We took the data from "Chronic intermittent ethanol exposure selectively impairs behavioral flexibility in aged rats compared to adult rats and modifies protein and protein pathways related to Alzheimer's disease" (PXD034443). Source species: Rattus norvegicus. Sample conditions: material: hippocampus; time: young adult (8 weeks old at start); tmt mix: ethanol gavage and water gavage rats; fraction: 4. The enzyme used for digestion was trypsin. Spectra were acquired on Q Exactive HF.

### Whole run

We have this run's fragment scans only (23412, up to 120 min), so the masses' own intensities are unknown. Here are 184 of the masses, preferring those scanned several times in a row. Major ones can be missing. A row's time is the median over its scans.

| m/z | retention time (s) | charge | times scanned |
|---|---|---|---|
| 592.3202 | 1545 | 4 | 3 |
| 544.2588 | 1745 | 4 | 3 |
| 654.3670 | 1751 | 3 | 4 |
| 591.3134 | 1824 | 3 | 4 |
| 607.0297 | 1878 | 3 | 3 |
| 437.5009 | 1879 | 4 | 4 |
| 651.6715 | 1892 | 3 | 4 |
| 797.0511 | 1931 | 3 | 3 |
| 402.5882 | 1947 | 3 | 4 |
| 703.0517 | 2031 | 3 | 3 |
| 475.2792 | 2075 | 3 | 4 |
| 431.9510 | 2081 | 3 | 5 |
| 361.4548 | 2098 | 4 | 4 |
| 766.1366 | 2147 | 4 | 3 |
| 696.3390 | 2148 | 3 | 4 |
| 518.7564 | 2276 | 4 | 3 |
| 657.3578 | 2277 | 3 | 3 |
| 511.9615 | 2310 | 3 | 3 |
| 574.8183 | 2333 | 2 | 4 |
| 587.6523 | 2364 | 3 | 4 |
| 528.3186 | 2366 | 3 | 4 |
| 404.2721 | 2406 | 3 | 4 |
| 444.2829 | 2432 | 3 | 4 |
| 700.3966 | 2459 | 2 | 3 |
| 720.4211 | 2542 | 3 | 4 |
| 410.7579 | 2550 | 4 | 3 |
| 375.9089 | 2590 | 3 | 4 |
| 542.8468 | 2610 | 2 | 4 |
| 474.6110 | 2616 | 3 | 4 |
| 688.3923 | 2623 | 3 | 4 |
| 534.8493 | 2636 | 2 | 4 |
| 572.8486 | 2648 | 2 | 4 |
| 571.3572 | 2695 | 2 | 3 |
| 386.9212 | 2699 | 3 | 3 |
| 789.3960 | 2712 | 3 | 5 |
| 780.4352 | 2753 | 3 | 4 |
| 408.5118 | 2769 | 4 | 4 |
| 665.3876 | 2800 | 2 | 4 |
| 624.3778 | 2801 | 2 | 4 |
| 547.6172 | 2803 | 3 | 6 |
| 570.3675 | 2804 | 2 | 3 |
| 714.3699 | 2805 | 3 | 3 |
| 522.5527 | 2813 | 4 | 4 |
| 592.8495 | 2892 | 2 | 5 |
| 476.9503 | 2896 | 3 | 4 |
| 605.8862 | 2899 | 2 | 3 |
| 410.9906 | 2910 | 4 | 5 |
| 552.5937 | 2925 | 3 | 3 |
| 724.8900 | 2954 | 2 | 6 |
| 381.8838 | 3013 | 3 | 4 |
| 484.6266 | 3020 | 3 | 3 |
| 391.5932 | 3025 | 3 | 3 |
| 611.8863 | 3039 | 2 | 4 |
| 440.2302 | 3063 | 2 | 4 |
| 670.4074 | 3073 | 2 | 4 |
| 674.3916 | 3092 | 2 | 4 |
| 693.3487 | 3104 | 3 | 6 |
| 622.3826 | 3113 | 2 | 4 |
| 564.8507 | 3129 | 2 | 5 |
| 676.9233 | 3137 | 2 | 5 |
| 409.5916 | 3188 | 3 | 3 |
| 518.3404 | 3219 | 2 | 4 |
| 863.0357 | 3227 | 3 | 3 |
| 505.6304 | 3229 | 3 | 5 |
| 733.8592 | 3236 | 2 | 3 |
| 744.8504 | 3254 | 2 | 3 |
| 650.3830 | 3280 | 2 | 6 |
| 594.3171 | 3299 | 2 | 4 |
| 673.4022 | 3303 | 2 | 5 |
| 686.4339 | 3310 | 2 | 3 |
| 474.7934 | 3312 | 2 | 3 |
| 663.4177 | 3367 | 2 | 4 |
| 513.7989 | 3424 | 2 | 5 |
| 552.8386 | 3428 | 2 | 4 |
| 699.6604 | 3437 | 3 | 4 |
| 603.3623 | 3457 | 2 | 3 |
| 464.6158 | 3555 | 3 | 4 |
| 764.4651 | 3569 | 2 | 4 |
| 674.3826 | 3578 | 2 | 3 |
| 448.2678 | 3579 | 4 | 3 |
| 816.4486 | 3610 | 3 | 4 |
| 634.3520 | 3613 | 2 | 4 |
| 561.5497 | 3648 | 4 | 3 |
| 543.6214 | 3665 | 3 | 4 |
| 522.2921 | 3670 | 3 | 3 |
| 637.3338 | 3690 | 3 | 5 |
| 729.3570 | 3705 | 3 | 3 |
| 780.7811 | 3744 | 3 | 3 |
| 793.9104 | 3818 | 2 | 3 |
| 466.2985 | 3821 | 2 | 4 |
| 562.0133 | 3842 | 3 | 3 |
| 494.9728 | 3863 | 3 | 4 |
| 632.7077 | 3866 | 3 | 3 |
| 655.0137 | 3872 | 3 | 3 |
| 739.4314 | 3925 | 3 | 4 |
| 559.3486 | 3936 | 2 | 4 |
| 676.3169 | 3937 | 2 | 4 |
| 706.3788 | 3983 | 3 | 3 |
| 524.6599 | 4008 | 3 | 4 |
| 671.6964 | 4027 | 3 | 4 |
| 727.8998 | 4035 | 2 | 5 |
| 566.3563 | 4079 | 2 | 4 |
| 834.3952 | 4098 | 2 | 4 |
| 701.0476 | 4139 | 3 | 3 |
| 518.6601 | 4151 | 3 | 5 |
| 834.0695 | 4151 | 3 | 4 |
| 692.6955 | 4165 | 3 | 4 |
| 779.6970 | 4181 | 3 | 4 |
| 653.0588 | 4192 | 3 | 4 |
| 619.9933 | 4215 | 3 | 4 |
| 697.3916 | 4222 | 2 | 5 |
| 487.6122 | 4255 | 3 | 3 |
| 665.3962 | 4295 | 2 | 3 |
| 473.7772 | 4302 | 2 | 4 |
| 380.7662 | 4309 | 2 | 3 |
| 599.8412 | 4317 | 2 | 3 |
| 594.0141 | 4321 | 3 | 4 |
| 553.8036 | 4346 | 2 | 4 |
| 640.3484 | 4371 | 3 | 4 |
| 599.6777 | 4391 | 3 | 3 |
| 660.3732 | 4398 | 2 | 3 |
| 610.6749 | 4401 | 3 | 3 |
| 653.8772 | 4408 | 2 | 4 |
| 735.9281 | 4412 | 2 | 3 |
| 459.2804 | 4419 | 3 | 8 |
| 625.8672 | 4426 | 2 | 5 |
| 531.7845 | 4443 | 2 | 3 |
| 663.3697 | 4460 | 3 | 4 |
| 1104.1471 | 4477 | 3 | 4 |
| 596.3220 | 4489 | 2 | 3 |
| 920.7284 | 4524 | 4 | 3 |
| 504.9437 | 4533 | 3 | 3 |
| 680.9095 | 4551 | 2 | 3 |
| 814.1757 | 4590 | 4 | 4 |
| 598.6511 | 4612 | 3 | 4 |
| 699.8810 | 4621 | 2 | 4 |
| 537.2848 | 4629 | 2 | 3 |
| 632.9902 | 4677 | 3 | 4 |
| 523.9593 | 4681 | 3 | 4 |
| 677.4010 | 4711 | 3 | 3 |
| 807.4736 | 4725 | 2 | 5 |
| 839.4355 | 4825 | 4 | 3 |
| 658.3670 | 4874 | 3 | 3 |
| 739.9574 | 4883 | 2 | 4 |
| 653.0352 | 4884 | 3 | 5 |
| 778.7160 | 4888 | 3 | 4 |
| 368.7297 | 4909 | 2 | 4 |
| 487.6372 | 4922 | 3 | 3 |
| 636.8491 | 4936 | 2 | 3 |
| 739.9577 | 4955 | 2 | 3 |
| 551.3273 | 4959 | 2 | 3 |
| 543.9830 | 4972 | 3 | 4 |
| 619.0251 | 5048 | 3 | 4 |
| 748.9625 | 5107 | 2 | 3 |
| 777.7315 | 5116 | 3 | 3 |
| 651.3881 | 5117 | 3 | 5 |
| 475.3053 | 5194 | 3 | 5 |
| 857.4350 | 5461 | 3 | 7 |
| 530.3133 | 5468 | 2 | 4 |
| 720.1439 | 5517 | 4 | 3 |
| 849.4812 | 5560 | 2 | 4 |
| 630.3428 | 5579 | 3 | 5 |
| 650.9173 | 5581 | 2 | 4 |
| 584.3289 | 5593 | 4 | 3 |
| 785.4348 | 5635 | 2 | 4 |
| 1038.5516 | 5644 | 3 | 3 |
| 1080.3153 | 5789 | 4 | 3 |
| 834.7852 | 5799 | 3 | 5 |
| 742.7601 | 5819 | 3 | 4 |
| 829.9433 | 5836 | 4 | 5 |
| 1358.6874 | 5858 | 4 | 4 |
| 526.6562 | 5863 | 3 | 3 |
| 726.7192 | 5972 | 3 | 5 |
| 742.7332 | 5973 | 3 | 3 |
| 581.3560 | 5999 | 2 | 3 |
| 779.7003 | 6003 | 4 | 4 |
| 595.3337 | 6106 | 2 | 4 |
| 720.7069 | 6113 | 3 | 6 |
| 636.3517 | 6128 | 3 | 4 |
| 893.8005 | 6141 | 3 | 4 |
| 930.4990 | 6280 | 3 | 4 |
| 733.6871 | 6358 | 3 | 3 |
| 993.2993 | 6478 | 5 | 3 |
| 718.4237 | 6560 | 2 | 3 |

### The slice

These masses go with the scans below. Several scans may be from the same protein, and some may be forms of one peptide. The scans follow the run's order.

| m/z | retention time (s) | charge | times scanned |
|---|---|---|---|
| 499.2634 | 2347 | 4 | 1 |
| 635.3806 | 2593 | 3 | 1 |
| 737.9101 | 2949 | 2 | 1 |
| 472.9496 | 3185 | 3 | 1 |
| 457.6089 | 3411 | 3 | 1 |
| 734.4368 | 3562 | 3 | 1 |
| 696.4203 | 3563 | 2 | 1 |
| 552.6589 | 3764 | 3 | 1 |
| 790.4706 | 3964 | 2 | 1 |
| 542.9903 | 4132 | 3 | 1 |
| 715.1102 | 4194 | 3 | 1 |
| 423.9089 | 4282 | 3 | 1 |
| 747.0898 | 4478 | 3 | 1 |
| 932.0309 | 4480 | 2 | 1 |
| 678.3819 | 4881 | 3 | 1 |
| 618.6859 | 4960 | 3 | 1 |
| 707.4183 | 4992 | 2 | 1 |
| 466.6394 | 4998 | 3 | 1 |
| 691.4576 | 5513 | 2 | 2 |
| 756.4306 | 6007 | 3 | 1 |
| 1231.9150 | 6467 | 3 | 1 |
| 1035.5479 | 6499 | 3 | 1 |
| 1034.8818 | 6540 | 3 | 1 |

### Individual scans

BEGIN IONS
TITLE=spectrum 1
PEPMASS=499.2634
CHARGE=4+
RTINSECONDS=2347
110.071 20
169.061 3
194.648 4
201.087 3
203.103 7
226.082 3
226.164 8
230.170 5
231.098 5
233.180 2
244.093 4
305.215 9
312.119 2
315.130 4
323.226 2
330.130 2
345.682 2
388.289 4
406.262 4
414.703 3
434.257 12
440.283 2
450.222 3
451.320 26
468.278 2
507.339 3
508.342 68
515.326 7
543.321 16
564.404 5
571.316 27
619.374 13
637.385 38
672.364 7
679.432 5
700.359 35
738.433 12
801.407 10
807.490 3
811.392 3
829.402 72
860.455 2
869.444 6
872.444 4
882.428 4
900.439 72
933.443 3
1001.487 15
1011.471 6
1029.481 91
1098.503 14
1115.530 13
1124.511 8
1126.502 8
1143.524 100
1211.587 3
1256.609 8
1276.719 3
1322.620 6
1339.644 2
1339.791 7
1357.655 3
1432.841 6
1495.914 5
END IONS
Interpreted peaks: 451.32 is y1 +K[+304.2071], 226.16 is y1 2+, 508.34 is y2 +G, 637.39 is y3 +E, 738.43 is y4 +T, 434.26 is b1 +[+304.2071]-E, 571.32 is b2 +H, 700.36 is b3 +E, 829.40 is b4 +E, 900.44 is b5 +A, 1029.48 is b6 +E, 1143.52 is b7 +N, 1256.61 is b8 +I, 1357.66 is b9 +T, 619.37 is y3-H2O, 811.39 is b4-H2O, 882.43 is b5-H2O, 1011.47 is b6-H2O, 1126.50 is b7-NH3, 1339.64 is b9-H2O, 406.26 is a1, 543.32 is a2, 672.36 is a3, 801.41 is a4, 872.44 is a5, 1001.49 is a6, 1115.53 is a7, 201.09 is internal EA, 203.10 is internal TE-CO, 226.08 is internal EN-H2O, 231.10 is internal TE, 244.09 is internal EN, 312.12 is internal EEA-H2O, 315.13 is internal AEN, 330.13 is internal EEA, 110.07 is imm(H), 305.22 is cleaved tag
Peptide candidates:
1. [+304.2071]-EHEEAENITEGK[+304.2071], confident, 99%
Source protein: RCG27287, isoform CRA_a (Slc12a6, A6HP46)

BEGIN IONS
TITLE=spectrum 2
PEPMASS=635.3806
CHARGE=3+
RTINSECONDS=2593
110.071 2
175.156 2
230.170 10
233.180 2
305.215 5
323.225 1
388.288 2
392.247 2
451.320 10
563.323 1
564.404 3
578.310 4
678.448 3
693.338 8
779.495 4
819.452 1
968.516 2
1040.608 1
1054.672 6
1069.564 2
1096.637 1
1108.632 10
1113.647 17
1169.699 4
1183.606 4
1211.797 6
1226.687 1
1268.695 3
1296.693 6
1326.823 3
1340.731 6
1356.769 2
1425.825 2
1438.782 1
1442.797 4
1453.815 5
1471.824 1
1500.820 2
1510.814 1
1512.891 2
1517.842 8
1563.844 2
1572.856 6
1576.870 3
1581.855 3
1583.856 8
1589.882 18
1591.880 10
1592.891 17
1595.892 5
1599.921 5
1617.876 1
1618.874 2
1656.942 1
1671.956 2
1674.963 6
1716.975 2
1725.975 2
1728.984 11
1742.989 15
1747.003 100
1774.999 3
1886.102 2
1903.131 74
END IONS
Interpreted peaks: 451.32 is y1 +K[+304.2071], 564.40 is y2 +I, 678.45 is y3 +N, 779.50 is y4 +T, 1211.80 is y5 +K[+304.2071], 1326.82 is y6 +D, 1512.89 is y8 +AD, 392.25 is b1 +[+304.2071]-S, 578.31 is b3 +AD, 693.34 is b4 +D, 563.32 is b5 2+ +K[+304.2071], 1226.69 is b6 +T, 1340.73 is b7 +N, 1453.82 is b8 +I, 1425.83 is a8, 305.22 is cleaved tag
Peptide candidates:
1. [+304.2071]-SADDK[+304.2071]TNIK[+304.2071], probable, 90%
Source protein: Hemoglobin subunit alpha-1/2 (Hba1, P01946) (or a close relative)

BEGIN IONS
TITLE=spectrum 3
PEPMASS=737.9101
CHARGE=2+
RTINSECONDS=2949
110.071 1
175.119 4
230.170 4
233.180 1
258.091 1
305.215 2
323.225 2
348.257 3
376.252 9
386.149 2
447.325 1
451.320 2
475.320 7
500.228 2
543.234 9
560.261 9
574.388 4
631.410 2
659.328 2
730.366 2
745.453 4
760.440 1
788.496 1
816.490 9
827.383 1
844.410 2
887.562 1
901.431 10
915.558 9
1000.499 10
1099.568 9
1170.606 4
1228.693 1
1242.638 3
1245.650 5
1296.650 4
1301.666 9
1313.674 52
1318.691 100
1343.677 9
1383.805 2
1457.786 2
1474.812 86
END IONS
Interpreted peaks: 175.12 is y1 +R, 560.26 is y5, 659.33 is y6 +V, 730.37 is y7 +A, 844.41 is y8 +N, 901.43 is y9 +G, 1000.50 is y10 +V, 1099.57 is y11 +V, 376.25 is b1 +[+304.2071]-A, 475.32 is b2 +V, 574.39 is b3 +V, 631.41 is b4 +G, 745.45 is b5 +N, 816.49 is b6 +A, 915.56 is b7 +V, 543.23 is y5-NH3, 827.38 is y8-NH3, 348.26 is a1, 447.33 is a2, 788.50 is a6, 887.56 is a7, 1474.81 is precursor, 386.15 is internal PC[+57.0215]GA, 305.22 is cleaved tag
Peptide candidates:
1. [+304.2071]-AVVGNAVPC[+57.0215]GAR, confident, 99%
Source protein: Endoplasmic reticulum transmembrane helix translocase (Atp13a1, A6KAB6)

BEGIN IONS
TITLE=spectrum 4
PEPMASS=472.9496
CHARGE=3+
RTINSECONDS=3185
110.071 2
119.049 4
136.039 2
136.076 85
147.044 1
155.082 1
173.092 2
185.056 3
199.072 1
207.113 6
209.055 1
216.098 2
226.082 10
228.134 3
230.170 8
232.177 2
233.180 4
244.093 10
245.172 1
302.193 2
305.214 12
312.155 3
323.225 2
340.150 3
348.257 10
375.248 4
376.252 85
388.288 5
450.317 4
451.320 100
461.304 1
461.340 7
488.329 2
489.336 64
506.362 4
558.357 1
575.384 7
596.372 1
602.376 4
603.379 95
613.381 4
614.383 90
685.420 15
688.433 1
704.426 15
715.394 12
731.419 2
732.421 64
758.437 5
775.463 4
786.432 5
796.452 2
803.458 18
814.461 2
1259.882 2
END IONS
Interpreted peaks: 451.32 is y1 +K[+304.2071], 614.38 is y2 +Y, 685.42 is y3 +A, 814.46 is y4 +E, 376.25 is b1 +[+304.2071]-A, 489.34 is b2 +I, 603.38 is b3 +N, 732.42 is b4 +E, 803.46 is b5 +A, 596.37 is y2-H2O, 796.45 is y4-H2O, 715.39 is b4-NH3, 786.43 is b5-NH3, 348.26 is a1, 461.34 is a2, 575.38 is a3, 704.43 is a4, 775.46 is a5, 216.10 is internal NE-CO, 226.08 is internal NE-H2O, 228.13 is internal IN, 244.09 is internal NE, 136.08 is imm(Y), 305.21 is cleaved tag
Peptide candidates:
1. [+304.2071]-AINEAYK[+304.2071], confident, 99%
Source protein: Annexin A6 (Anxa6, P48037)

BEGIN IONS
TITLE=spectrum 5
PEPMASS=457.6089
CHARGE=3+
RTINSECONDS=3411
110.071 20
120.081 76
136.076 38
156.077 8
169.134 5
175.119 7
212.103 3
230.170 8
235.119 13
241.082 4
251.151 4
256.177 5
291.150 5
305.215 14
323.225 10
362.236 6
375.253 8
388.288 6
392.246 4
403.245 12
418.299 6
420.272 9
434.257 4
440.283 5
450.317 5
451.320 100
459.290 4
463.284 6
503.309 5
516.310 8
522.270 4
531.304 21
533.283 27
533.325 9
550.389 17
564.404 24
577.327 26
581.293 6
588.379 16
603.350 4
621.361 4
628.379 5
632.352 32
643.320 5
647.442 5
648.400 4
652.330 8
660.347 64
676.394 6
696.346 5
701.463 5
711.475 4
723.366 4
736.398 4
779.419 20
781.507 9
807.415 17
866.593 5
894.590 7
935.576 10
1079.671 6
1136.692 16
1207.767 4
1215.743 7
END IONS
Interpreted peaks: 451.32 is y1 +K[+304.2071], 564.40 is y2 +I, 711.48 is y3 +F, 256.18 is b2 +RV, 403.25 is b3 +F, 531.30 is b4 +Q, 660.35 is b5 +E, 807.42 is b6 +F, 120.08 is b2-NH3 2+, 643.32 is b5-NH3, 375.25 is a3, 503.31 is a4, 632.35 is a5, 779.42 is a6, 305.22 is cleaved tag
Peptide candidates:
1. RVFQEFIK[+304.2071], confident, 99%
Source protein: Annexin A6 (Anxa6, P48037)

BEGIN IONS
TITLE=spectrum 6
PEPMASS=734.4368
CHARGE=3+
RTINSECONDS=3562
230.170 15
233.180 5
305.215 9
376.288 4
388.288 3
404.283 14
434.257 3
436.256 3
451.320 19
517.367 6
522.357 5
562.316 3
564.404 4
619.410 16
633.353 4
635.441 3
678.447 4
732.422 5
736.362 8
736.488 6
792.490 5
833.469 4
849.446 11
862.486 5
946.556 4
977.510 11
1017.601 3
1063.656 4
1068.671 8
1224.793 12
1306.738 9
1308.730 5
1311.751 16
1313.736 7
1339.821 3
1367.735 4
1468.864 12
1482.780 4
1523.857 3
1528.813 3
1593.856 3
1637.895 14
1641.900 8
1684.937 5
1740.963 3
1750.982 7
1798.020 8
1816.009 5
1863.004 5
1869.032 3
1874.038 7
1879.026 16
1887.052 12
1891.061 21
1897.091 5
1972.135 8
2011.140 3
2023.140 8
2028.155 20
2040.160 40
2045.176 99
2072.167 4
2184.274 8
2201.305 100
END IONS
Interpreted peaks: 451.32 is y1 +K[+304.2071], 564.40 is y2 +I, 678.45 is y3 +N, 792.49 is y4 +N, 1224.79 is y5 +K[+304.2071], 1339.82 is y6 +D, 1468.86 is y7 +E, 1684.94 is y9 +SE, 562.32 is y9 3+, 1798.02 is y10 +L, 404.28 is b1 +[+304.2071]-V, 517.37 is b2 +L, 862.49 is b5 +SEE, 977.51 is b6 +D, 1523.86 is b8 +K[+304.2071]N, 1637.90 is b9 +N, 1750.98 is b10 +I, 376.29 is a1, 2201.31 is precursor, 305.22 is cleaved tag
Peptide candidates:
1. [+304.2071]-VLSEEDK[+304.2071]NNIK[+304.2071], confident, 99%
Source protein: a variant or close relative of Hemoglobin subunit alpha-1/2 (Hba1, P01946)

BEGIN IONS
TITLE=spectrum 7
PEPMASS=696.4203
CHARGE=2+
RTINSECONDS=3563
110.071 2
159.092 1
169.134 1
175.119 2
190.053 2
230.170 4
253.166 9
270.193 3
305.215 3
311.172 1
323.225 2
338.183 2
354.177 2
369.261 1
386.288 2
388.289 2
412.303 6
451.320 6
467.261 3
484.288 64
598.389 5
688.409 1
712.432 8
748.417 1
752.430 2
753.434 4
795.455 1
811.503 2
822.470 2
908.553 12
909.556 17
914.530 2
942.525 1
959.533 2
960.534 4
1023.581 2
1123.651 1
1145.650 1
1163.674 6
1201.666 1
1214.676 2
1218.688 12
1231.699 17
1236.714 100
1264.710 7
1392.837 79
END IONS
Interpreted peaks: 451.32 is y1 +K[+304.2071], 598.39 is y2 +F, 712.43 is y3 +N, 811.50 is y4 +V, 908.55 is y5 +P, 1023.58 is y6 +D, 270.19 is b2 +LR, 369.26 is b3 +V, 484.29 is b4 +D, 253.17 is b2-NH3, 467.26 is b4-NH3, 311.17 is internal PVN, 305.22 is cleaved tag
Peptide candidates:
1. LRVDPVNFK[+304.2071], confident, 99%
Source protein: Hemoglobin subunit alpha-1/2 (Hba1, P01946) (or a close relative)

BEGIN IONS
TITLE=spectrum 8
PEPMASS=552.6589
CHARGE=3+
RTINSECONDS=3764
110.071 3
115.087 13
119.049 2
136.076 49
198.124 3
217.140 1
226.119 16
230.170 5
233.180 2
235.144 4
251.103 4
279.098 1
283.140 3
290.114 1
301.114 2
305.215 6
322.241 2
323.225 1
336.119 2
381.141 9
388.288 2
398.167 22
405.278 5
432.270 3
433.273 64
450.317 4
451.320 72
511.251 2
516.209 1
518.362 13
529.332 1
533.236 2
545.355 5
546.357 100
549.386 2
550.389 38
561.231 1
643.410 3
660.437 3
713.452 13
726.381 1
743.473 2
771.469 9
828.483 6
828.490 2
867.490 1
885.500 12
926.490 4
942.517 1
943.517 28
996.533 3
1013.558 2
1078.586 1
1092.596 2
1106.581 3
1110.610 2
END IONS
Interpreted peaks: 451.32 is y1 +K[+304.2071], 550.39 is y2 +V, 713.45 is y3 +Y, 828.48 is y4 +D, 885.50 is y5 +G, 1013.56 is y6 +Q, 1110.61 is y7 +P, 433.27 is b1 +[+304.2071]-Q, 546.36 is b2 +L, 643.41 is b3 +P, 771.47 is b4 +Q, 828.49 is b5 +G, 943.52 is b6 +D, 1106.58 is b7 +Y, 867.49 is y5-H2O, 996.53 is y6-NH3, 1092.60 is y7-H2O, 529.33 is b2-NH3, 926.49 is b6-NH3, 405.28 is a1, 518.36 is a2, 743.47 is a4, 1078.59 is a7, 198.12 is internal PQ-CO, 226.12 is internal PQ, 251.10 is internal DY-CO, 279.10 is internal DY, 283.14 is internal PQG, 301.11 is internal QGD, 336.12 is internal GDY, 398.17 is internal PQGD, 561.23 is internal PQGDY, 136.08 is imm(Y), 305.22 is cleaved tag
Peptide candidates:
1. [+304.2071]-QLPQGDYVK[+304.2071], confident, 99%
Source protein: ADAM metallopeptidase domain 22 (Adam22, A0A8I5Y6E8)

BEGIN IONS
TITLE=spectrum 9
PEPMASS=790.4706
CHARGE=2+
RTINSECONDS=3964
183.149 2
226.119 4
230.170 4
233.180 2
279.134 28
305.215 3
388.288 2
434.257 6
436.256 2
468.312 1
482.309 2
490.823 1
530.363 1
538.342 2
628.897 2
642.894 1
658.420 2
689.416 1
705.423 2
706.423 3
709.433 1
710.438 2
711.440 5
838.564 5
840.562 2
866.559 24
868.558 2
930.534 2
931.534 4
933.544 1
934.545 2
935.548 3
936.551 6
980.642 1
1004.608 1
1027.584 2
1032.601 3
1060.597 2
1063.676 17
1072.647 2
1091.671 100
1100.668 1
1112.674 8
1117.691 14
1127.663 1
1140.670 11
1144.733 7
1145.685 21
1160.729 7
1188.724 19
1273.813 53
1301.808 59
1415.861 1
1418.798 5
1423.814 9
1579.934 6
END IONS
Interpreted peaks: 279.13 is y2 +PY, 434.26 is b1 +[+304.2071]-E, 866.56 is b2 +K[+304.2071], 1091.67 is b4 +PQ, 1188.72 is b5 +P, 1301.81 is b6 +I, 642.89 is b6-NH3 2+, 838.56 is a2, 1063.68 is a4, 1160.73 is a5, 1273.81 is a6, 1579.93 is precursor, 226.12 is internal PQ, 436.26 is internal PQPI, 530.36 is internal K[+304.2071]P, 658.42 is internal K[+304.2071]PQ, 305.22 is cleaved tag
Peptide candidates:
1. [+304.2071]-EK[+304.2071]PQPIPY, probable, 90%
Source protein: Glucose-6-phosphate 1-dehydrogenase (G6pdx, P05370)

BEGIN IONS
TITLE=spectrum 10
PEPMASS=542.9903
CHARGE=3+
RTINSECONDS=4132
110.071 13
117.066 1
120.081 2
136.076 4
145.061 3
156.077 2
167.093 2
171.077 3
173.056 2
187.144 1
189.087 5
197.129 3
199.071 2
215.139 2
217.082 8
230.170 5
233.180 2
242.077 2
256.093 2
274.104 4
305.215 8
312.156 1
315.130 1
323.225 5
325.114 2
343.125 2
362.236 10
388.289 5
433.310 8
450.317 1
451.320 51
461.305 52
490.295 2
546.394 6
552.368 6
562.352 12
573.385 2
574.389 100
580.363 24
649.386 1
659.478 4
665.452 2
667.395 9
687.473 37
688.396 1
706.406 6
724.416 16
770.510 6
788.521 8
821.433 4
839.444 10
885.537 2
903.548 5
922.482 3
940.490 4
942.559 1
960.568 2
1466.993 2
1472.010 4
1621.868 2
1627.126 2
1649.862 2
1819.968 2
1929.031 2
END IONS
Interpreted peaks: 451.32 is y1 +K[+304.2071], 580.36 is y2 +E, 667.40 is y3 +S, 724.42 is y4 +G, 839.44 is y5 +D, 940.49 is y6 +T, 362.24 is b1 +[+304.2071]-G, 461.31 is b2 +V, 574.39 is b3 +L, 687.47 is b4 +L, 788.52 is b5 +T, 903.55 is b6 +D, 960.57 is b7 +G, 562.35 is y2-H2O, 649.39 is y3-H2O, 706.41 is y4-H2O, 821.43 is y5-H2O, 922.48 is y6-H2O, 770.51 is b5-H2O, 885.54 is b6-H2O, 942.56 is b7-H2O, 433.31 is a2, 546.39 is a3, 659.48 is a4, 117.07 is internal GS-CO, 145.06 is internal GS, 173.06 is internal DG, 187.14 is internal LT-CO, 189.09 is internal TD-CO, 197.13 is internal LT-H2O, 199.07 is internal TD-H2O, 215.14 is internal LT, 217.08 is internal TD, 256.09 is internal TDG-H2O, 274.10 is internal TDG, 305.22 is cleaved tag
Peptide candidates:
1. [+304.2071]-GVLLTDGSEK[+304.2071], confident, 99%
Source protein: SWI/SNF-related matrix-associated actin-dependent regulator of chromatin subfamily A member 4 (Smarca4, Q8K1P7)

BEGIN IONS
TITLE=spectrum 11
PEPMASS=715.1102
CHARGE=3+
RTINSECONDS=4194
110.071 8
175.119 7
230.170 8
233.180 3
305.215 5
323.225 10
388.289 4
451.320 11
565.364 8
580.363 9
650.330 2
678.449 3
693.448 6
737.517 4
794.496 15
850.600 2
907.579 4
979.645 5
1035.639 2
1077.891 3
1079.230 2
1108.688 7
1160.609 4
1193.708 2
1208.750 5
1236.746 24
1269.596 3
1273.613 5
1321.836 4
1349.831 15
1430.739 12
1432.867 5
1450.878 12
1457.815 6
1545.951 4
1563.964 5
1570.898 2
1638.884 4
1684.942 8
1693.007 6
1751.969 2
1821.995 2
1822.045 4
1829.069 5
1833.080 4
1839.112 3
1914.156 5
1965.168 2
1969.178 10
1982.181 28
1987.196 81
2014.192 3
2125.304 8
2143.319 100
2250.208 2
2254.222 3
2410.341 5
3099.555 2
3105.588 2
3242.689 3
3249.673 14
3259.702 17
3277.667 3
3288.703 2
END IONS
Interpreted peaks: 451.32 is y1 +K[+304.2071], 580.36 is y2 +E, 693.45 is y3 +L, 794.50 is y4 +T, 907.58 is y5 +I, 1035.64 is y6 +Q, 737.52 is b1 +[+304.2071]-K[+304.2071], 850.60 is b2 +I, 979.65 is b3 +E, 1108.69 is b4 +E, 1236.75 is b5 +Q, 1349.83 is b6 +I, 1450.88 is b7 +T, 1563.96 is b8 +L, 1693.01 is b9 +E, 1432.87 is b7-H2O, 1545.95 is b8-H2O, 1208.75 is a5, 1321.84 is a6, 2143.32 is precursor, 305.22 is cleaved tag
Peptide candidates:
1. [+304.2071]-K[+304.2071]IEEQITLEK[+304.2071], possible, 50%
2. [+304.2071]-K[+304.2071]IEEQLTLEK[+304.2071], possible, 50%
Source protein: Leukocyte elastase inhibitor A (Serpinb1a, Q4G075)

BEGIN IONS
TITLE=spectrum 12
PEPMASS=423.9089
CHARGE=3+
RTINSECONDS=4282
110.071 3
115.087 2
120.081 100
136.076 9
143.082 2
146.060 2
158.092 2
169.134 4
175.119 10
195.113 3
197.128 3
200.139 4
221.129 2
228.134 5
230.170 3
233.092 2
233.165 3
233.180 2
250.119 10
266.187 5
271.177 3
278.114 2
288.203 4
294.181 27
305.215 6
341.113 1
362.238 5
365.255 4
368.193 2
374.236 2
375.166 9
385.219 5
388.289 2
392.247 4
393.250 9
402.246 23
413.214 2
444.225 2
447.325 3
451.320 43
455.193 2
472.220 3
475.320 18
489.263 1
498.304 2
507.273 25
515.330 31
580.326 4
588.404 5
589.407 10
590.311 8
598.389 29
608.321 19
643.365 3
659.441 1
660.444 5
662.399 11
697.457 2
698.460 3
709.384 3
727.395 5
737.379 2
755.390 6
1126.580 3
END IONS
Interpreted peaks: 175.12 is y1 +R, 288.20 is y2 +L, 402.25 is y3 +N, 515.33 is y4 +I, 662.40 is y5 +F, 392.25 is b1 +[+304.2071]-S, 507.27 is b2 +D, 608.32 is b3 +T, 755.39 is b4 +F, 158.09 is y1-NH3, 271.18 is y2-NH3, 385.22 is y3-NH3, 498.30 is y4-NH3, 489.26 is b2-H2O, 590.31 is b3-H2O, 737.38 is b4-H2O, 580.33 is a3, 727.40 is a4, 200.14 is internal IN-CO, 228.13 is internal IN, 120.08 is imm(F), 305.22 is cleaved tag
Peptide candidates:
1. [+304.2071]-SDTFINLR, confident, 99%
Source protein: Calpain-2 catalytic subunit (Capn2, Q07009)

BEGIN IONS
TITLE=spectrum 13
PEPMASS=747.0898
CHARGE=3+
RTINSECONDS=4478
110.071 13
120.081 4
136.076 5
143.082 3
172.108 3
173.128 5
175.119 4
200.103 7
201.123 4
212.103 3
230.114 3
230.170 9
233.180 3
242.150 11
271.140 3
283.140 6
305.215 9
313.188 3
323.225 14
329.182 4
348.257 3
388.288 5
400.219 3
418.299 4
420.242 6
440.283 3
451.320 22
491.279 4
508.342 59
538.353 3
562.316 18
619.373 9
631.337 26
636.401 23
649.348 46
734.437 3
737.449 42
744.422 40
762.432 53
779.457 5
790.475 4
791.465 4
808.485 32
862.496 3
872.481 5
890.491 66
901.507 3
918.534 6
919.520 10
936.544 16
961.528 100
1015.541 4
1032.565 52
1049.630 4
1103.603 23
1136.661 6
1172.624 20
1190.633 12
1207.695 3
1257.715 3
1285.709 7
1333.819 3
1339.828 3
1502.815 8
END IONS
Interpreted peaks: 451.32 is y1 +K[+304.2071], 508.34 is y2 +G, 636.40 is y3 +Q, 737.45 is y4 +T, 808.49 is y5 +A, 936.54 is y6 +Q, 1049.63 is y7 +L, 1136.66 is y8 +S, 1207.70 is y9 +A, 420.24 is b1 +[+304.2071]-D, 491.28 is b2 +A, 562.32 is b3 +A, 649.35 is b4 +S, 762.43 is b5 +L, 890.49 is b6 +Q, 961.53 is b7 +A, 1032.57 is b8 +A, 1103.60 is b9 +A, 1190.63 is b10 +S, 1502.82 is b13 +LQA, 619.37 is y3-NH3, 790.48 is y5-H2O, 791.47 is y5-NH3, 918.53 is y6-H2O, 919.52 is y6-NH3, 901.51 is y16-H2O 2+, 631.34 is b4-H2O, 744.42 is b5-H2O, 872.48 is b6-H2O, 1015.54 is b8-NH3, 1172.62 is b10-H2O, 1285.71 is b11-H2O, 734.44 is a5, 862.50 is a6, 143.08 is internal AA, 172.11 is internal QA-CO, 173.13 is internal SL-CO, 200.10 is internal QA, 201.12 is internal SL, 212.10 is internal TQ-H2O, 230.11 is internal TQ, 242.15 is internal LQ, 271.14 is internal QAA, 313.19 is internal LQA, 329.18 is internal SLQ, 400.22 is internal ASLQ, 305.22 is cleaved tag
Peptide candidates:
1. [+304.2071]-DAASLQAAASLQATQGK[+304.2071], confident, 99%
Source protein: Uncharacterized protein (C8h3orf18, A6I2W8)

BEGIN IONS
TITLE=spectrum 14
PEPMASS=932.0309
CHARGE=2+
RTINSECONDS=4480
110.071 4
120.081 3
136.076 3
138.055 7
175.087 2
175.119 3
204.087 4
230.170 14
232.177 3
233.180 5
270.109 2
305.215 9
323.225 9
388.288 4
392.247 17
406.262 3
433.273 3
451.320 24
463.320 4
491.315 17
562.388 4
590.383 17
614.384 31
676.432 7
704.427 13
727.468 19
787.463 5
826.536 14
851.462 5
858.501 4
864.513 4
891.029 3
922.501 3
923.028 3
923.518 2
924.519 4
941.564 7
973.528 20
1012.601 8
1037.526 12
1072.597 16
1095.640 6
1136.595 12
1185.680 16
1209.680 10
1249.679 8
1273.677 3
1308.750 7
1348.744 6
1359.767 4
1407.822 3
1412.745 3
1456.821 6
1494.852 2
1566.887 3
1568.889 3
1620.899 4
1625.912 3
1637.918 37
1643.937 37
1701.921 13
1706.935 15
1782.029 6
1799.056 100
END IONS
Interpreted peaks: 451.32 is y1 +K[+304.2071], 614.38 is y2 +Y, 727.47 is y3 +I, 826.54 is y4 +V, 941.56 is y5 +D, 1012.60 is y6 +A, 1273.68 is y8 +NM[+15.9949], 392.25 is b1 +[+304.2071]-S, 491.32 is b2 +V, 590.38 is b3 +V, 704.43 is b4 +N, 851.46 is b5 +M[+15.9949], 922.50 is b6 +A, 1037.53 is b7 +D, 1136.60 is b8 +V, 1249.68 is b9 +I, 1412.75 is b10 +Y, 1095.64 is y7-CH4SO, 1209.68 is y8-CH4SO, 1308.75 is y9-CH4SO, 1407.82 is y10-CH4SO, 787.46 is b5-CH4SO, 858.50 is b6-CH4SO, 973.53 is b7-CH4SO, 1072.60 is b8-CH4SO, 1185.68 is b9-CH4SO, 1348.74 is b10-CH4SO, 463.32 is a2, 562.39 is a3, 676.43 is a4, 923.03 is precursor-H2O 2+, 923.52 is precursor-NH3 2+, 136.08 is imm(Y), 305.22 is cleaved tag
Peptide candidates:
1. [+304.2071]-SVVNM[+15.9949]ADVIYK[+304.2071], confident, 99%
Source protein: ADAM metallopeptidase domain 22 (Adam22, A0A8I5Y6E8)

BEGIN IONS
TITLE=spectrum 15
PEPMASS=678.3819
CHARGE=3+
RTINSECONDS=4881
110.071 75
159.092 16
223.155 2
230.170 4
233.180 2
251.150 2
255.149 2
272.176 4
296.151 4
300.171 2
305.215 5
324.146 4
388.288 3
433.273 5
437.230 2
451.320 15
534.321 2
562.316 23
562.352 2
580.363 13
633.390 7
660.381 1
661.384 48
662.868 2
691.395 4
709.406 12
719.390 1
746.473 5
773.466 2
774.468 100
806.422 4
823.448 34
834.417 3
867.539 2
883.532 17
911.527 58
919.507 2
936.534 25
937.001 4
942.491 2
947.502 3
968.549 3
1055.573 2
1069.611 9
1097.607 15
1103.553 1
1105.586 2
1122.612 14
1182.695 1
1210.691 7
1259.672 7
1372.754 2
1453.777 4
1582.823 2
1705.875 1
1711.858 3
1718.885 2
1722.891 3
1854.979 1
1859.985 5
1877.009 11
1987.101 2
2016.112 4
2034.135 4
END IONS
Interpreted peaks: 451.32 is y1 +K[+304.2071], 580.36 is y2 +E, 709.41 is y3 +E, 823.45 is y4 +N, 936.53 is y5 +L, 1122.61 is y6 +W, 1259.67 is y7 +H, 1372.75 is y8 +L, 433.27 is b1 +[+304.2071]-Q, 562.32 is b2 +E, 661.38 is b3 +V, 774.47 is b4 +L, 911.53 is b5 +H, 1097.61 is b6 +W, 1210.69 is b7 +L, 662.87 is b8 2+ +N, 1453.78 is b9 +E, 1582.82 is b10 +E, 562.35 is y2-H2O, 691.40 is y3-H2O, 806.42 is y4-NH3, 919.51 is y5-NH3, 1105.59 is y6-NH3, 534.32 is a2, 633.39 is a3, 746.47 is a4, 883.53 is a5, 1069.61 is a6, 1182.70 is a7, 223.16 is internal LH-CO, 251.15 is internal LH, 272.18 is internal WL-CO, 296.15 is internal HW-CO, 300.17 is internal WL, 324.15 is internal HW, 437.23 is internal LHW, 110.07 is imm(H), 159.09 is imm(W), 305.22 is cleaved tag
Peptide candidates:
1. [+304.2071]-QEVLHWLNEEK[+304.2071], confident, 99%
Source protein: Protein phosphatase 6, regulatory subunit 2 (Ppp6r2, A0A0G2JV49)

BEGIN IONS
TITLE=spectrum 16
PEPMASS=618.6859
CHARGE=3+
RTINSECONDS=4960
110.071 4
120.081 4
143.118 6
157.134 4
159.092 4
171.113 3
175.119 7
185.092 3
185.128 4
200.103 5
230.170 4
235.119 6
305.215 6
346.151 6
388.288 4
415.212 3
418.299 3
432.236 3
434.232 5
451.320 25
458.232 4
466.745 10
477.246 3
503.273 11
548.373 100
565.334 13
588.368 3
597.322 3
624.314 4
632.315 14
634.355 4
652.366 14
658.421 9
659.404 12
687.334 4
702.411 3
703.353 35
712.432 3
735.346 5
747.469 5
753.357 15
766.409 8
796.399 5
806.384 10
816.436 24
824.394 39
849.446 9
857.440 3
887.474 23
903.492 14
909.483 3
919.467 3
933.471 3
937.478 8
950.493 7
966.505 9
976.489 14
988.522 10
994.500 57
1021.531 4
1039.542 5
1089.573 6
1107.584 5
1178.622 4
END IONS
Interpreted peaks: 451.32 is y1 +K[+304.2071], 548.37 is y2 +P, 747.47 is y4 +AQ, 235.12 is b2 +HP, 477.25 is b4 +EL, 624.31 is b5 +F, 753.36 is b6 +E, 824.39 is b7 +A, 937.48 is b8 +L, 994.50 is b9 +G, 1107.58 is b10 +I, 1178.62 is b11 +A, 658.42 is y3-H2O, 659.40 is y3-NH3, 346.15 is b3-H2O, 735.35 is b6-H2O, 806.38 is b7-H2O, 919.47 is b8-H2O, 976.49 is b9-H2O, 1089.57 is b10-H2O, 796.40 is a7, 909.48 is a8, 966.51 is a9, 143.12 is internal LG-CO, 157.13 is internal AL-CO, 171.11 is internal LG, 185.13 is internal AL, 200.10 is internal AQ, 687.33 is internal PELFEA, 110.07 is imm(H), 120.08 is imm(F), 305.22 is cleaved tag
Peptide candidates:
1. HPELFEALGIAQPK[+304.2071], confident, 99%
Source protein: 26S proteasome regulatory subunit 8 (Psmc5, P62198)

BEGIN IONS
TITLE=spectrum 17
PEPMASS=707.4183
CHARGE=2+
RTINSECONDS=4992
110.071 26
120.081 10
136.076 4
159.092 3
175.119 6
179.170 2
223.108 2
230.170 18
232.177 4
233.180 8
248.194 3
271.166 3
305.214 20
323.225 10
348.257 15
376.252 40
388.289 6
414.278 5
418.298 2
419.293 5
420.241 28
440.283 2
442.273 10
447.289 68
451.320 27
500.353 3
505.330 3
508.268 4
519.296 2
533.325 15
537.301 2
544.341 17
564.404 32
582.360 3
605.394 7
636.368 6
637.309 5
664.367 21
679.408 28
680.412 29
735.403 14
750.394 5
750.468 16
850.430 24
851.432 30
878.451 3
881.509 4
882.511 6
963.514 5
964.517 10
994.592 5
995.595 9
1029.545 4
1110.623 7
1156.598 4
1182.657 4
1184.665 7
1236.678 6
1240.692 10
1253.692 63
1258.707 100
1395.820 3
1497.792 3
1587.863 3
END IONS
Interpreted peaks: 451.32 is y1 +K[+304.2071], 564.40 is y2 +L, 750.47 is y4 +AD, 881.51 is y5 +M, 994.59 is y6 +L, 420.24 is b1 +[+304.2071]-D, 533.33 is b2 +L, 664.37 is b3 +M, 735.40 is b4 +A, 850.43 is b5 +D, 963.51 is b6 +L, 505.33 is a2, 636.37 is a3, 305.21 is cleaved tag
Peptide candidates:
1. [+304.2071]-DLMADLK[+304.2071], confident, 99%
Source protein: Annexin A6 (Anxa6, P48037)

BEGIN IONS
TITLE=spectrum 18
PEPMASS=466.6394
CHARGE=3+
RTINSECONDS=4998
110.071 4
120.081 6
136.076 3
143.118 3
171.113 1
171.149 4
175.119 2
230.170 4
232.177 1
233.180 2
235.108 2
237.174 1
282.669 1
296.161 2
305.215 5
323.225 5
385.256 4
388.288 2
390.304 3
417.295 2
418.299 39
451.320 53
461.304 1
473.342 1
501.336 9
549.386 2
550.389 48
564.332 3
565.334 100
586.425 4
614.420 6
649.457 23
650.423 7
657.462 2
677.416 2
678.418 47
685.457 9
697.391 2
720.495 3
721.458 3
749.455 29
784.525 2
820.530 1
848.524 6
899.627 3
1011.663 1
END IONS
Interpreted peaks: 451.32 is y1 +K[+304.2071], 550.39 is y2 +V, 649.46 is y3 +V, 720.50 is y4 +A, 417.30 is y5 2+ +L, 418.30 is b1 +[+304.2071]-L, 565.33 is b2 +M[+15.9949], 678.42 is b3 +L, 749.46 is b4 +A, 848.52 is b5 +V, 501.34 is b2-CH4SO, 614.42 is b3-CH4SO, 685.46 is b4-CH4SO, 784.53 is b5-CH4SO, 390.30 is a1, 650.42 is a3, 721.46 is a4, 820.53 is a5, 143.12 is internal AV-CO, 171.11 is internal AV, 305.22 is cleaved tag
Peptide candidates:
1. [+304.2071]-LM[+15.9949]LAVVK[+304.2071], confident, 99%
Source protein: Annexin A6 (Anxa6, P48037)

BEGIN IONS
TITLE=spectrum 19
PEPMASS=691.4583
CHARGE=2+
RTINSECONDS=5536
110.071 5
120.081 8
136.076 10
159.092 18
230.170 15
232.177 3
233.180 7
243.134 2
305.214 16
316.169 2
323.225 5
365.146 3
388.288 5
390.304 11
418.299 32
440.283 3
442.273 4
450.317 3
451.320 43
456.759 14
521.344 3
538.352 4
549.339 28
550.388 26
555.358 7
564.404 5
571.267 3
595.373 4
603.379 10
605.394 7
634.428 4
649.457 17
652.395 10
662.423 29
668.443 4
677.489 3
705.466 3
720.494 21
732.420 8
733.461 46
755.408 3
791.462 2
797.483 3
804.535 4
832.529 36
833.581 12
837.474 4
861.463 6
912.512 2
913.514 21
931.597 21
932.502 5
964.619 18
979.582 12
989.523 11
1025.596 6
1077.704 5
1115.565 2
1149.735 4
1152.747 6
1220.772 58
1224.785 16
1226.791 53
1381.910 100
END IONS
Against scan 18, the neutral mass is about 15.99 Da lighter. The peaks in common include that scan's b1, y1, y2, y3 and y4. Shifted by that mass: scan 18's b2 to 549.34, b3 to 662.42, b4 to 733.46, b5 to 832.53.
Interpreted peaks: 451.32 is y1 +K[+304.2071], 550.39 is y2 +V, 649.46 is y3 +V, 720.49 is y4 +A, 833.58 is y5 +L, 964.62 is y6 +M, 418.30 is b1 +[+304.2071]-L, 549.34 is b2 +M, 662.42 is b3 +L, 733.46 is b4 +A, 832.53 is b5 +V, 931.60 is b6 +V, 390.30 is a1, 521.34 is a2, 634.43 is a3, 705.47 is a4, 804.54 is a5, 1381.91 is precursor, 316.17 is internal MLA, 305.21 is cleaved tag
Peptide candidates:
1. [+304.2071]-LMLAVVK[+304.2071], confident, 99%
Source protein: Annexin A6 (Anxa6, P48037)

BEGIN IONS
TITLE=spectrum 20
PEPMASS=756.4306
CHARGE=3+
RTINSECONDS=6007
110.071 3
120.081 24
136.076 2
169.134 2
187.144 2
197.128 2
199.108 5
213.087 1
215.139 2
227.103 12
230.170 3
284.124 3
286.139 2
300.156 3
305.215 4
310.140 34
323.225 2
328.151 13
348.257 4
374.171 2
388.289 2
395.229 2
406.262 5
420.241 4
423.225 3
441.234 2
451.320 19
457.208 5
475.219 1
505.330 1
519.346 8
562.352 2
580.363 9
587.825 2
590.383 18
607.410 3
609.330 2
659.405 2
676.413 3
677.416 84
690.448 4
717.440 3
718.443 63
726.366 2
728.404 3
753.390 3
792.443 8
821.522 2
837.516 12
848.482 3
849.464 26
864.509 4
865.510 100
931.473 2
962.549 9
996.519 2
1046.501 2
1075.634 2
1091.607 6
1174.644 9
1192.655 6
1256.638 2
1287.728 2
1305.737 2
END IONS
Interpreted peaks: 451.32 is y1 +K[+304.2071], 580.36 is y2 +E, 677.42 is y3 +P, 792.44 is y4 +D, 849.46 is y5 +G, 1075.63 is y7 +LL, 406.26 is b1 +[+304.2071]-T, 519.35 is b2 +L, 590.38 is b3 +A, 718.44 is b4 +Q, 865.51 is b5 +F, 1091.61 is b7 +PE, 1192.66 is b8 +T, 1305.74 is b9 +L, 562.35 is y2-H2O, 659.41 is y3-H2O, 848.48 is b5-NH3, 1174.64 is b8-H2O, 1287.73 is b9-H2O, 690.45 is a4, 837.52 is a5, 187.14 is internal TL-CO, 197.13 is internal TL-H2O, 199.11 is internal PE-CO, 213.09 is internal DP, 215.14 is internal TL, 227.10 is internal PE, 286.14 is internal LGD, 310.14 is internal PET-H2O, 328.15 is internal PET, 374.17 is internal FPE, 441.23 is internal PETL, 475.22 is internal FPET, 120.08 is imm(F), 305.22 is cleaved tag
Peptide candidates:
1. [+304.2071]-TLAQFPETLLGDPEK[+304.2071], confident, 99%
Source protein: Potassium voltage-gated channel subfamily A member 4 (Kcna4, P15385)

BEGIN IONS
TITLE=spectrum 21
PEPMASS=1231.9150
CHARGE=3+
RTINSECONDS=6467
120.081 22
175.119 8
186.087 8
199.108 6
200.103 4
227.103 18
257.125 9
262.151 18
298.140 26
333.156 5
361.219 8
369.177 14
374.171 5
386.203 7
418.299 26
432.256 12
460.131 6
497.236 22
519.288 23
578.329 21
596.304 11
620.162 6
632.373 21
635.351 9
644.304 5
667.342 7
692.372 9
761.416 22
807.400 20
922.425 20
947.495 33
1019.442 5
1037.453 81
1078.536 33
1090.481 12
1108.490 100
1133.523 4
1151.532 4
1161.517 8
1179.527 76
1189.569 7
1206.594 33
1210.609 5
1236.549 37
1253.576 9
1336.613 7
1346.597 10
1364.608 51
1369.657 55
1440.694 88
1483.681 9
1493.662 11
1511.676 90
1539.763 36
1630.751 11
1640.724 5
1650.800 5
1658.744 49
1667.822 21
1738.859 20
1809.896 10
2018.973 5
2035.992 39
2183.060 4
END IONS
Interpreted peaks: 175.12 is y1 +R, 262.15 is y2 +S, 361.22 is y3 +V, 432.26 is y4 +A, 519.29 is y5 +S, 632.37 is y6 +L, 761.42 is y7 +E, 947.50 is y8 +W, 1078.54 is y9 +M, 1206.59 is y10 +Q, 1369.66 is y11 +Y, 1440.69 is y12 +A, 1539.76 is y13 +V, 1667.82 is y14 +Q, 1738.86 is y15 +A, 1809.90 is y16 +A, 2035.99 is y18 +PE, 2183.06 is y19 +F, 418.30 is b1 +[+304.2071]-L, 578.33 is b2 +C[+57.0215], 635.35 is b3 +G, 692.37 is b4 +G, 807.40 is b5 +D, 922.43 is b6 +D, 1037.45 is b7 +D, 1108.49 is b8 +A, 1179.53 is b9 +A, 1236.55 is b10 +G, 1364.61 is b11 +Q, 1511.68 is b12 +F, 1658.74 is b13 +F, 1189.57 is y10-NH3, 1650.80 is y14-NH3, 2018.97 is y18-NH3, 1019.44 is b7-H2O, 1090.48 is b8-H2O, 1161.52 is b9-H2O, 1346.60 is b11-H2O, 1493.66 is b12-H2O, 1640.72 is b13-H2O, 1151.53 is a9, 1336.61 is a11, 1483.68 is a12, 1630.75 is a13, 186.09 is internal GQ, 199.11 is internal PE-CO, 200.10 is internal AQ, 227.10 is internal PE, 257.13 is internal AGQ, 298.14 is internal PEA, 333.16 is internal GQF, 369.18 is internal PEAA, 374.17 is internal FPE, 497.24 is internal PEAAQ, 596.30 is internal PEAAQV, 120.08 is imm(F)
Peptide candidates:
1. [+304.2071]-LC[+57.0215]GGDDDAAGQFFPEAAQVAYQMWELSAVSR, confident, 99%
Source protein: Annexin A6 (Anxa6, P48037)

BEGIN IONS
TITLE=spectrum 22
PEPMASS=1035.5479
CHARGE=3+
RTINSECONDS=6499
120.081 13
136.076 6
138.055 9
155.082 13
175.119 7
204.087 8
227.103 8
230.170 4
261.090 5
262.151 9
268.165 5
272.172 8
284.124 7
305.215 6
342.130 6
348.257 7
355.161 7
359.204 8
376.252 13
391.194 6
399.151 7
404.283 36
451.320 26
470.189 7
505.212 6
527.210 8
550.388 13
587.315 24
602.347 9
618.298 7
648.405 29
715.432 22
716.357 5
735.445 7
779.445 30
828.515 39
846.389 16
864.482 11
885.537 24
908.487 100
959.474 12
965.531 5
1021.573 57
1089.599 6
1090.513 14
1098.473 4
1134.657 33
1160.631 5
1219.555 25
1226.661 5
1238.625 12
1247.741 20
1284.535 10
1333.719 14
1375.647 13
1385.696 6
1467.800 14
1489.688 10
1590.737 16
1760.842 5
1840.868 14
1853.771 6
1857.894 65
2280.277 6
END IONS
Interpreted peaks: 175.12 is y1 +R, 272.17 is y2 +P, 359.20 is y3 +S, 618.30 is y5 +MQ, 846.39 is y7 +NN, 959.47 is y8 +L, 1090.51 is y9 +M, 1219.56 is y10 +E, 1375.65 is y12 +GV, 1489.69 is y13 +N, 1590.74 is y14 +T, 1760.84 is y16 +GI, 1857.89 is y17 +P, 404.28 is b1 +[+304.2071]-V, 648.41 is b3 +PF, 779.45 is b4 +M, 908.49 is b5 +E, 1021.57 is b6 +L, 1134.66 is b7 +I, 1247.74 is b8 +I, 1840.87 is y17-NH3, 155.08 is internal PG, 261.09 is internal ME, 268.17 is internal IPG, 505.21 is internal PFME, 120.08 is imm(F), 305.22 is cleaved tag
Peptide candidates:
1. [+304.2071]-VPFMELIIPGITNGVEMLNNMQSPR, confident, 99%
Source protein: Sulfotransferase 1 family member D1 (Sult1d1, G3V9R3)

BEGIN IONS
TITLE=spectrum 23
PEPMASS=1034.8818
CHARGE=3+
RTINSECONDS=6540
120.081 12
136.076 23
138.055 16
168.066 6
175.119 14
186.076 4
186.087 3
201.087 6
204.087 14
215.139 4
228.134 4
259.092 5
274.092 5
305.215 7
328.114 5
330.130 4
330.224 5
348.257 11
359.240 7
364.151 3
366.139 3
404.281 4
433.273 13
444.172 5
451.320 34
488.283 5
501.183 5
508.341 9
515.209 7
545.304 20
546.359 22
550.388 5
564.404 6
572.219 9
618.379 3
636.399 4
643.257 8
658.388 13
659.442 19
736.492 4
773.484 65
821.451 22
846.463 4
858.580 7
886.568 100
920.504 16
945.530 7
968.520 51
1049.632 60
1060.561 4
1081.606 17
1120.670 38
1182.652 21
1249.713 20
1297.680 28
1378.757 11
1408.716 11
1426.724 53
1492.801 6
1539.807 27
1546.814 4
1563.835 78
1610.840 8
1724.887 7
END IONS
Interpreted peaks: 175.12 is y1 +R, 359.24 is y3 +AL, 488.28 is y4 +E, 545.30 is y5 +G, 658.39 is y6 +L, 821.45 is y7 +Y, 968.52 is y8 +F, 1081.61 is y9 +I, 1182.65 is y10 +T, 1297.68 is y11 +D, 1426.72 is y12 +E, 1539.81 is y13 +I, 1610.84 is y14 +A, 1724.89 is y15 +N, 433.27 is b1 +[+304.2071]-Q, 546.36 is b2 +I, 659.44 is b3 +L, 773.48 is b4 +N, 886.57 is b5 +L, 1049.63 is b6 +Y, 1120.67 is b7 +A, 1249.71 is b8 +E, 1378.76 is b9 +E, 1492.80 is b10 +N, 1563.84 is b11 +A, 1408.72 is y12-H2O, 1546.81 is b11-NH3, 186.09 is internal NA, 201.09 is internal AE, 215.14 is internal TI, 228.13 is internal LN, 259.09 is internal EE, 330.13 is internal AEE, 364.15 is internal YAE, 444.17 is internal AEEN, 120.08 is imm(F), 136.08 is imm(Y), 305.22 is cleaved tag
Peptide candidates:
1. [+304.2071]-QILNLYAEENAIEDTIFYLGEALR, confident, 99%
Source protein: Tumor susceptibility gene 101 protein (Tsg101, Q6IRE4)

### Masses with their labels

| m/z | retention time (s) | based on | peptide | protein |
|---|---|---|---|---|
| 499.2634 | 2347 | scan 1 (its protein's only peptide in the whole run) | [+304.2071]-EHEEAENITEGK[+304.2071] | Slc12a6 (rests on one peptide) |
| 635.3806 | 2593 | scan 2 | [+304.2071]-SADDK[+304.2071]TNIK[+304.2071] | Hba1 (or a close relative) |
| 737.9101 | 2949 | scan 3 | [+304.2071]-AVVGNAVPC[+57.0215]GAR | Atp13a1 |
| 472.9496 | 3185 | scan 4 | [+304.2071]-AINEAYK[+304.2071] | Anxa6 |
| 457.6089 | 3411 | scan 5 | RVFQEFIK[+304.2071] | Anxa6 |
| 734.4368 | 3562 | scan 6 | [+304.2071]-VLSEEDK[+304.2071]NNIK[+304.2071] | a variant or close relative of Hba1 |
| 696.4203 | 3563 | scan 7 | LRVDPVNFK[+304.2071] | Hba1 (or a close relative) |
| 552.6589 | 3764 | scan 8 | [+304.2071]-QLPQGDYVK[+304.2071] | Adam22 |
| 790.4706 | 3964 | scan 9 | [+304.2071]-EK[+304.2071]PQPIPY | G6pdx |
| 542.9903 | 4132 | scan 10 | [+304.2071]-GVLLTDGSEK[+304.2071] | Smarca4 |
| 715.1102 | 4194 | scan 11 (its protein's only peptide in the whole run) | [+304.2071]-K[+304.2071]IEEQITLEK[+304.2071] (I or L uncertain) | Serpinb1a (rests on one peptide) |
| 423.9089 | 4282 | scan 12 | [+304.2071]-SDTFINLR | Capn2 |
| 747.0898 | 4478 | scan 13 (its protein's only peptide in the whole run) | [+304.2071]-DAASLQAAASLQATQGK[+304.2071] | C8h3orf18 (rests on one peptide) |
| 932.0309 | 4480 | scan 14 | [+304.2071]-SVVNM[+15.9949]ADVIYK[+304.2071] | Adam22 |
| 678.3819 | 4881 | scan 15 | [+304.2071]-QEVLHWLNEEK[+304.2071] | Ppp6r2 |
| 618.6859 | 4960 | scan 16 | HPELFEALGIAQPK[+304.2071] | Psmc5 |
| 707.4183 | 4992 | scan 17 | [+304.2071]-DLMADLK[+304.2071] | Anxa6 |
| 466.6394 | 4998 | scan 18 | [+304.2071]-LM[+15.9949]LAVVK[+304.2071] | Anxa6 |
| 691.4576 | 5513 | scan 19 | [+304.2071]-LMLAVVK[+304.2071] | Anxa6 |
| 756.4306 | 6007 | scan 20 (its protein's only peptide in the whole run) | [+304.2071]-TLAQFPETLLGDPEK[+304.2071] | Kcna4 (rests on one peptide) |
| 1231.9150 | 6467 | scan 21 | [+304.2071]-LC[+57.0215]GGDDDAAGQFFPEAAQVAYQMWELSAVSR | Anxa6 |
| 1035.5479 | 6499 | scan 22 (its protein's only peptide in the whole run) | [+304.2071]-VPFMELIIPGITNGVEMLNNMQSPR | Sult1d1 (rests on one peptide) |
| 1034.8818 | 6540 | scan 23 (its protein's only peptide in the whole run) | [+304.2071]-QILNLYAEENAIEDTIFYLGEALR | Tsg101 (rests on one peptide) |

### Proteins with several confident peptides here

- Scans 2, 6 and 7: 3 peptides of Hemoglobin subunit alpha-1/2 (Hba1, P01946) or of its close relatives.
- Scans 4, 5, 17, 18, 19 and 21: 5 peptides of Annexin A6 (Anxa6, P48037). These scans cover residues 241-247, 320-350, 412-418, 472-478 and 561-568 of its 673 residues.
- Scans 8 and 14: 2 peptides of ADAM metallopeptidase domain 22 (Adam22, A0A8I5Y6E8). These scans cover residues 265-275 and 765-773 of its 967 residues.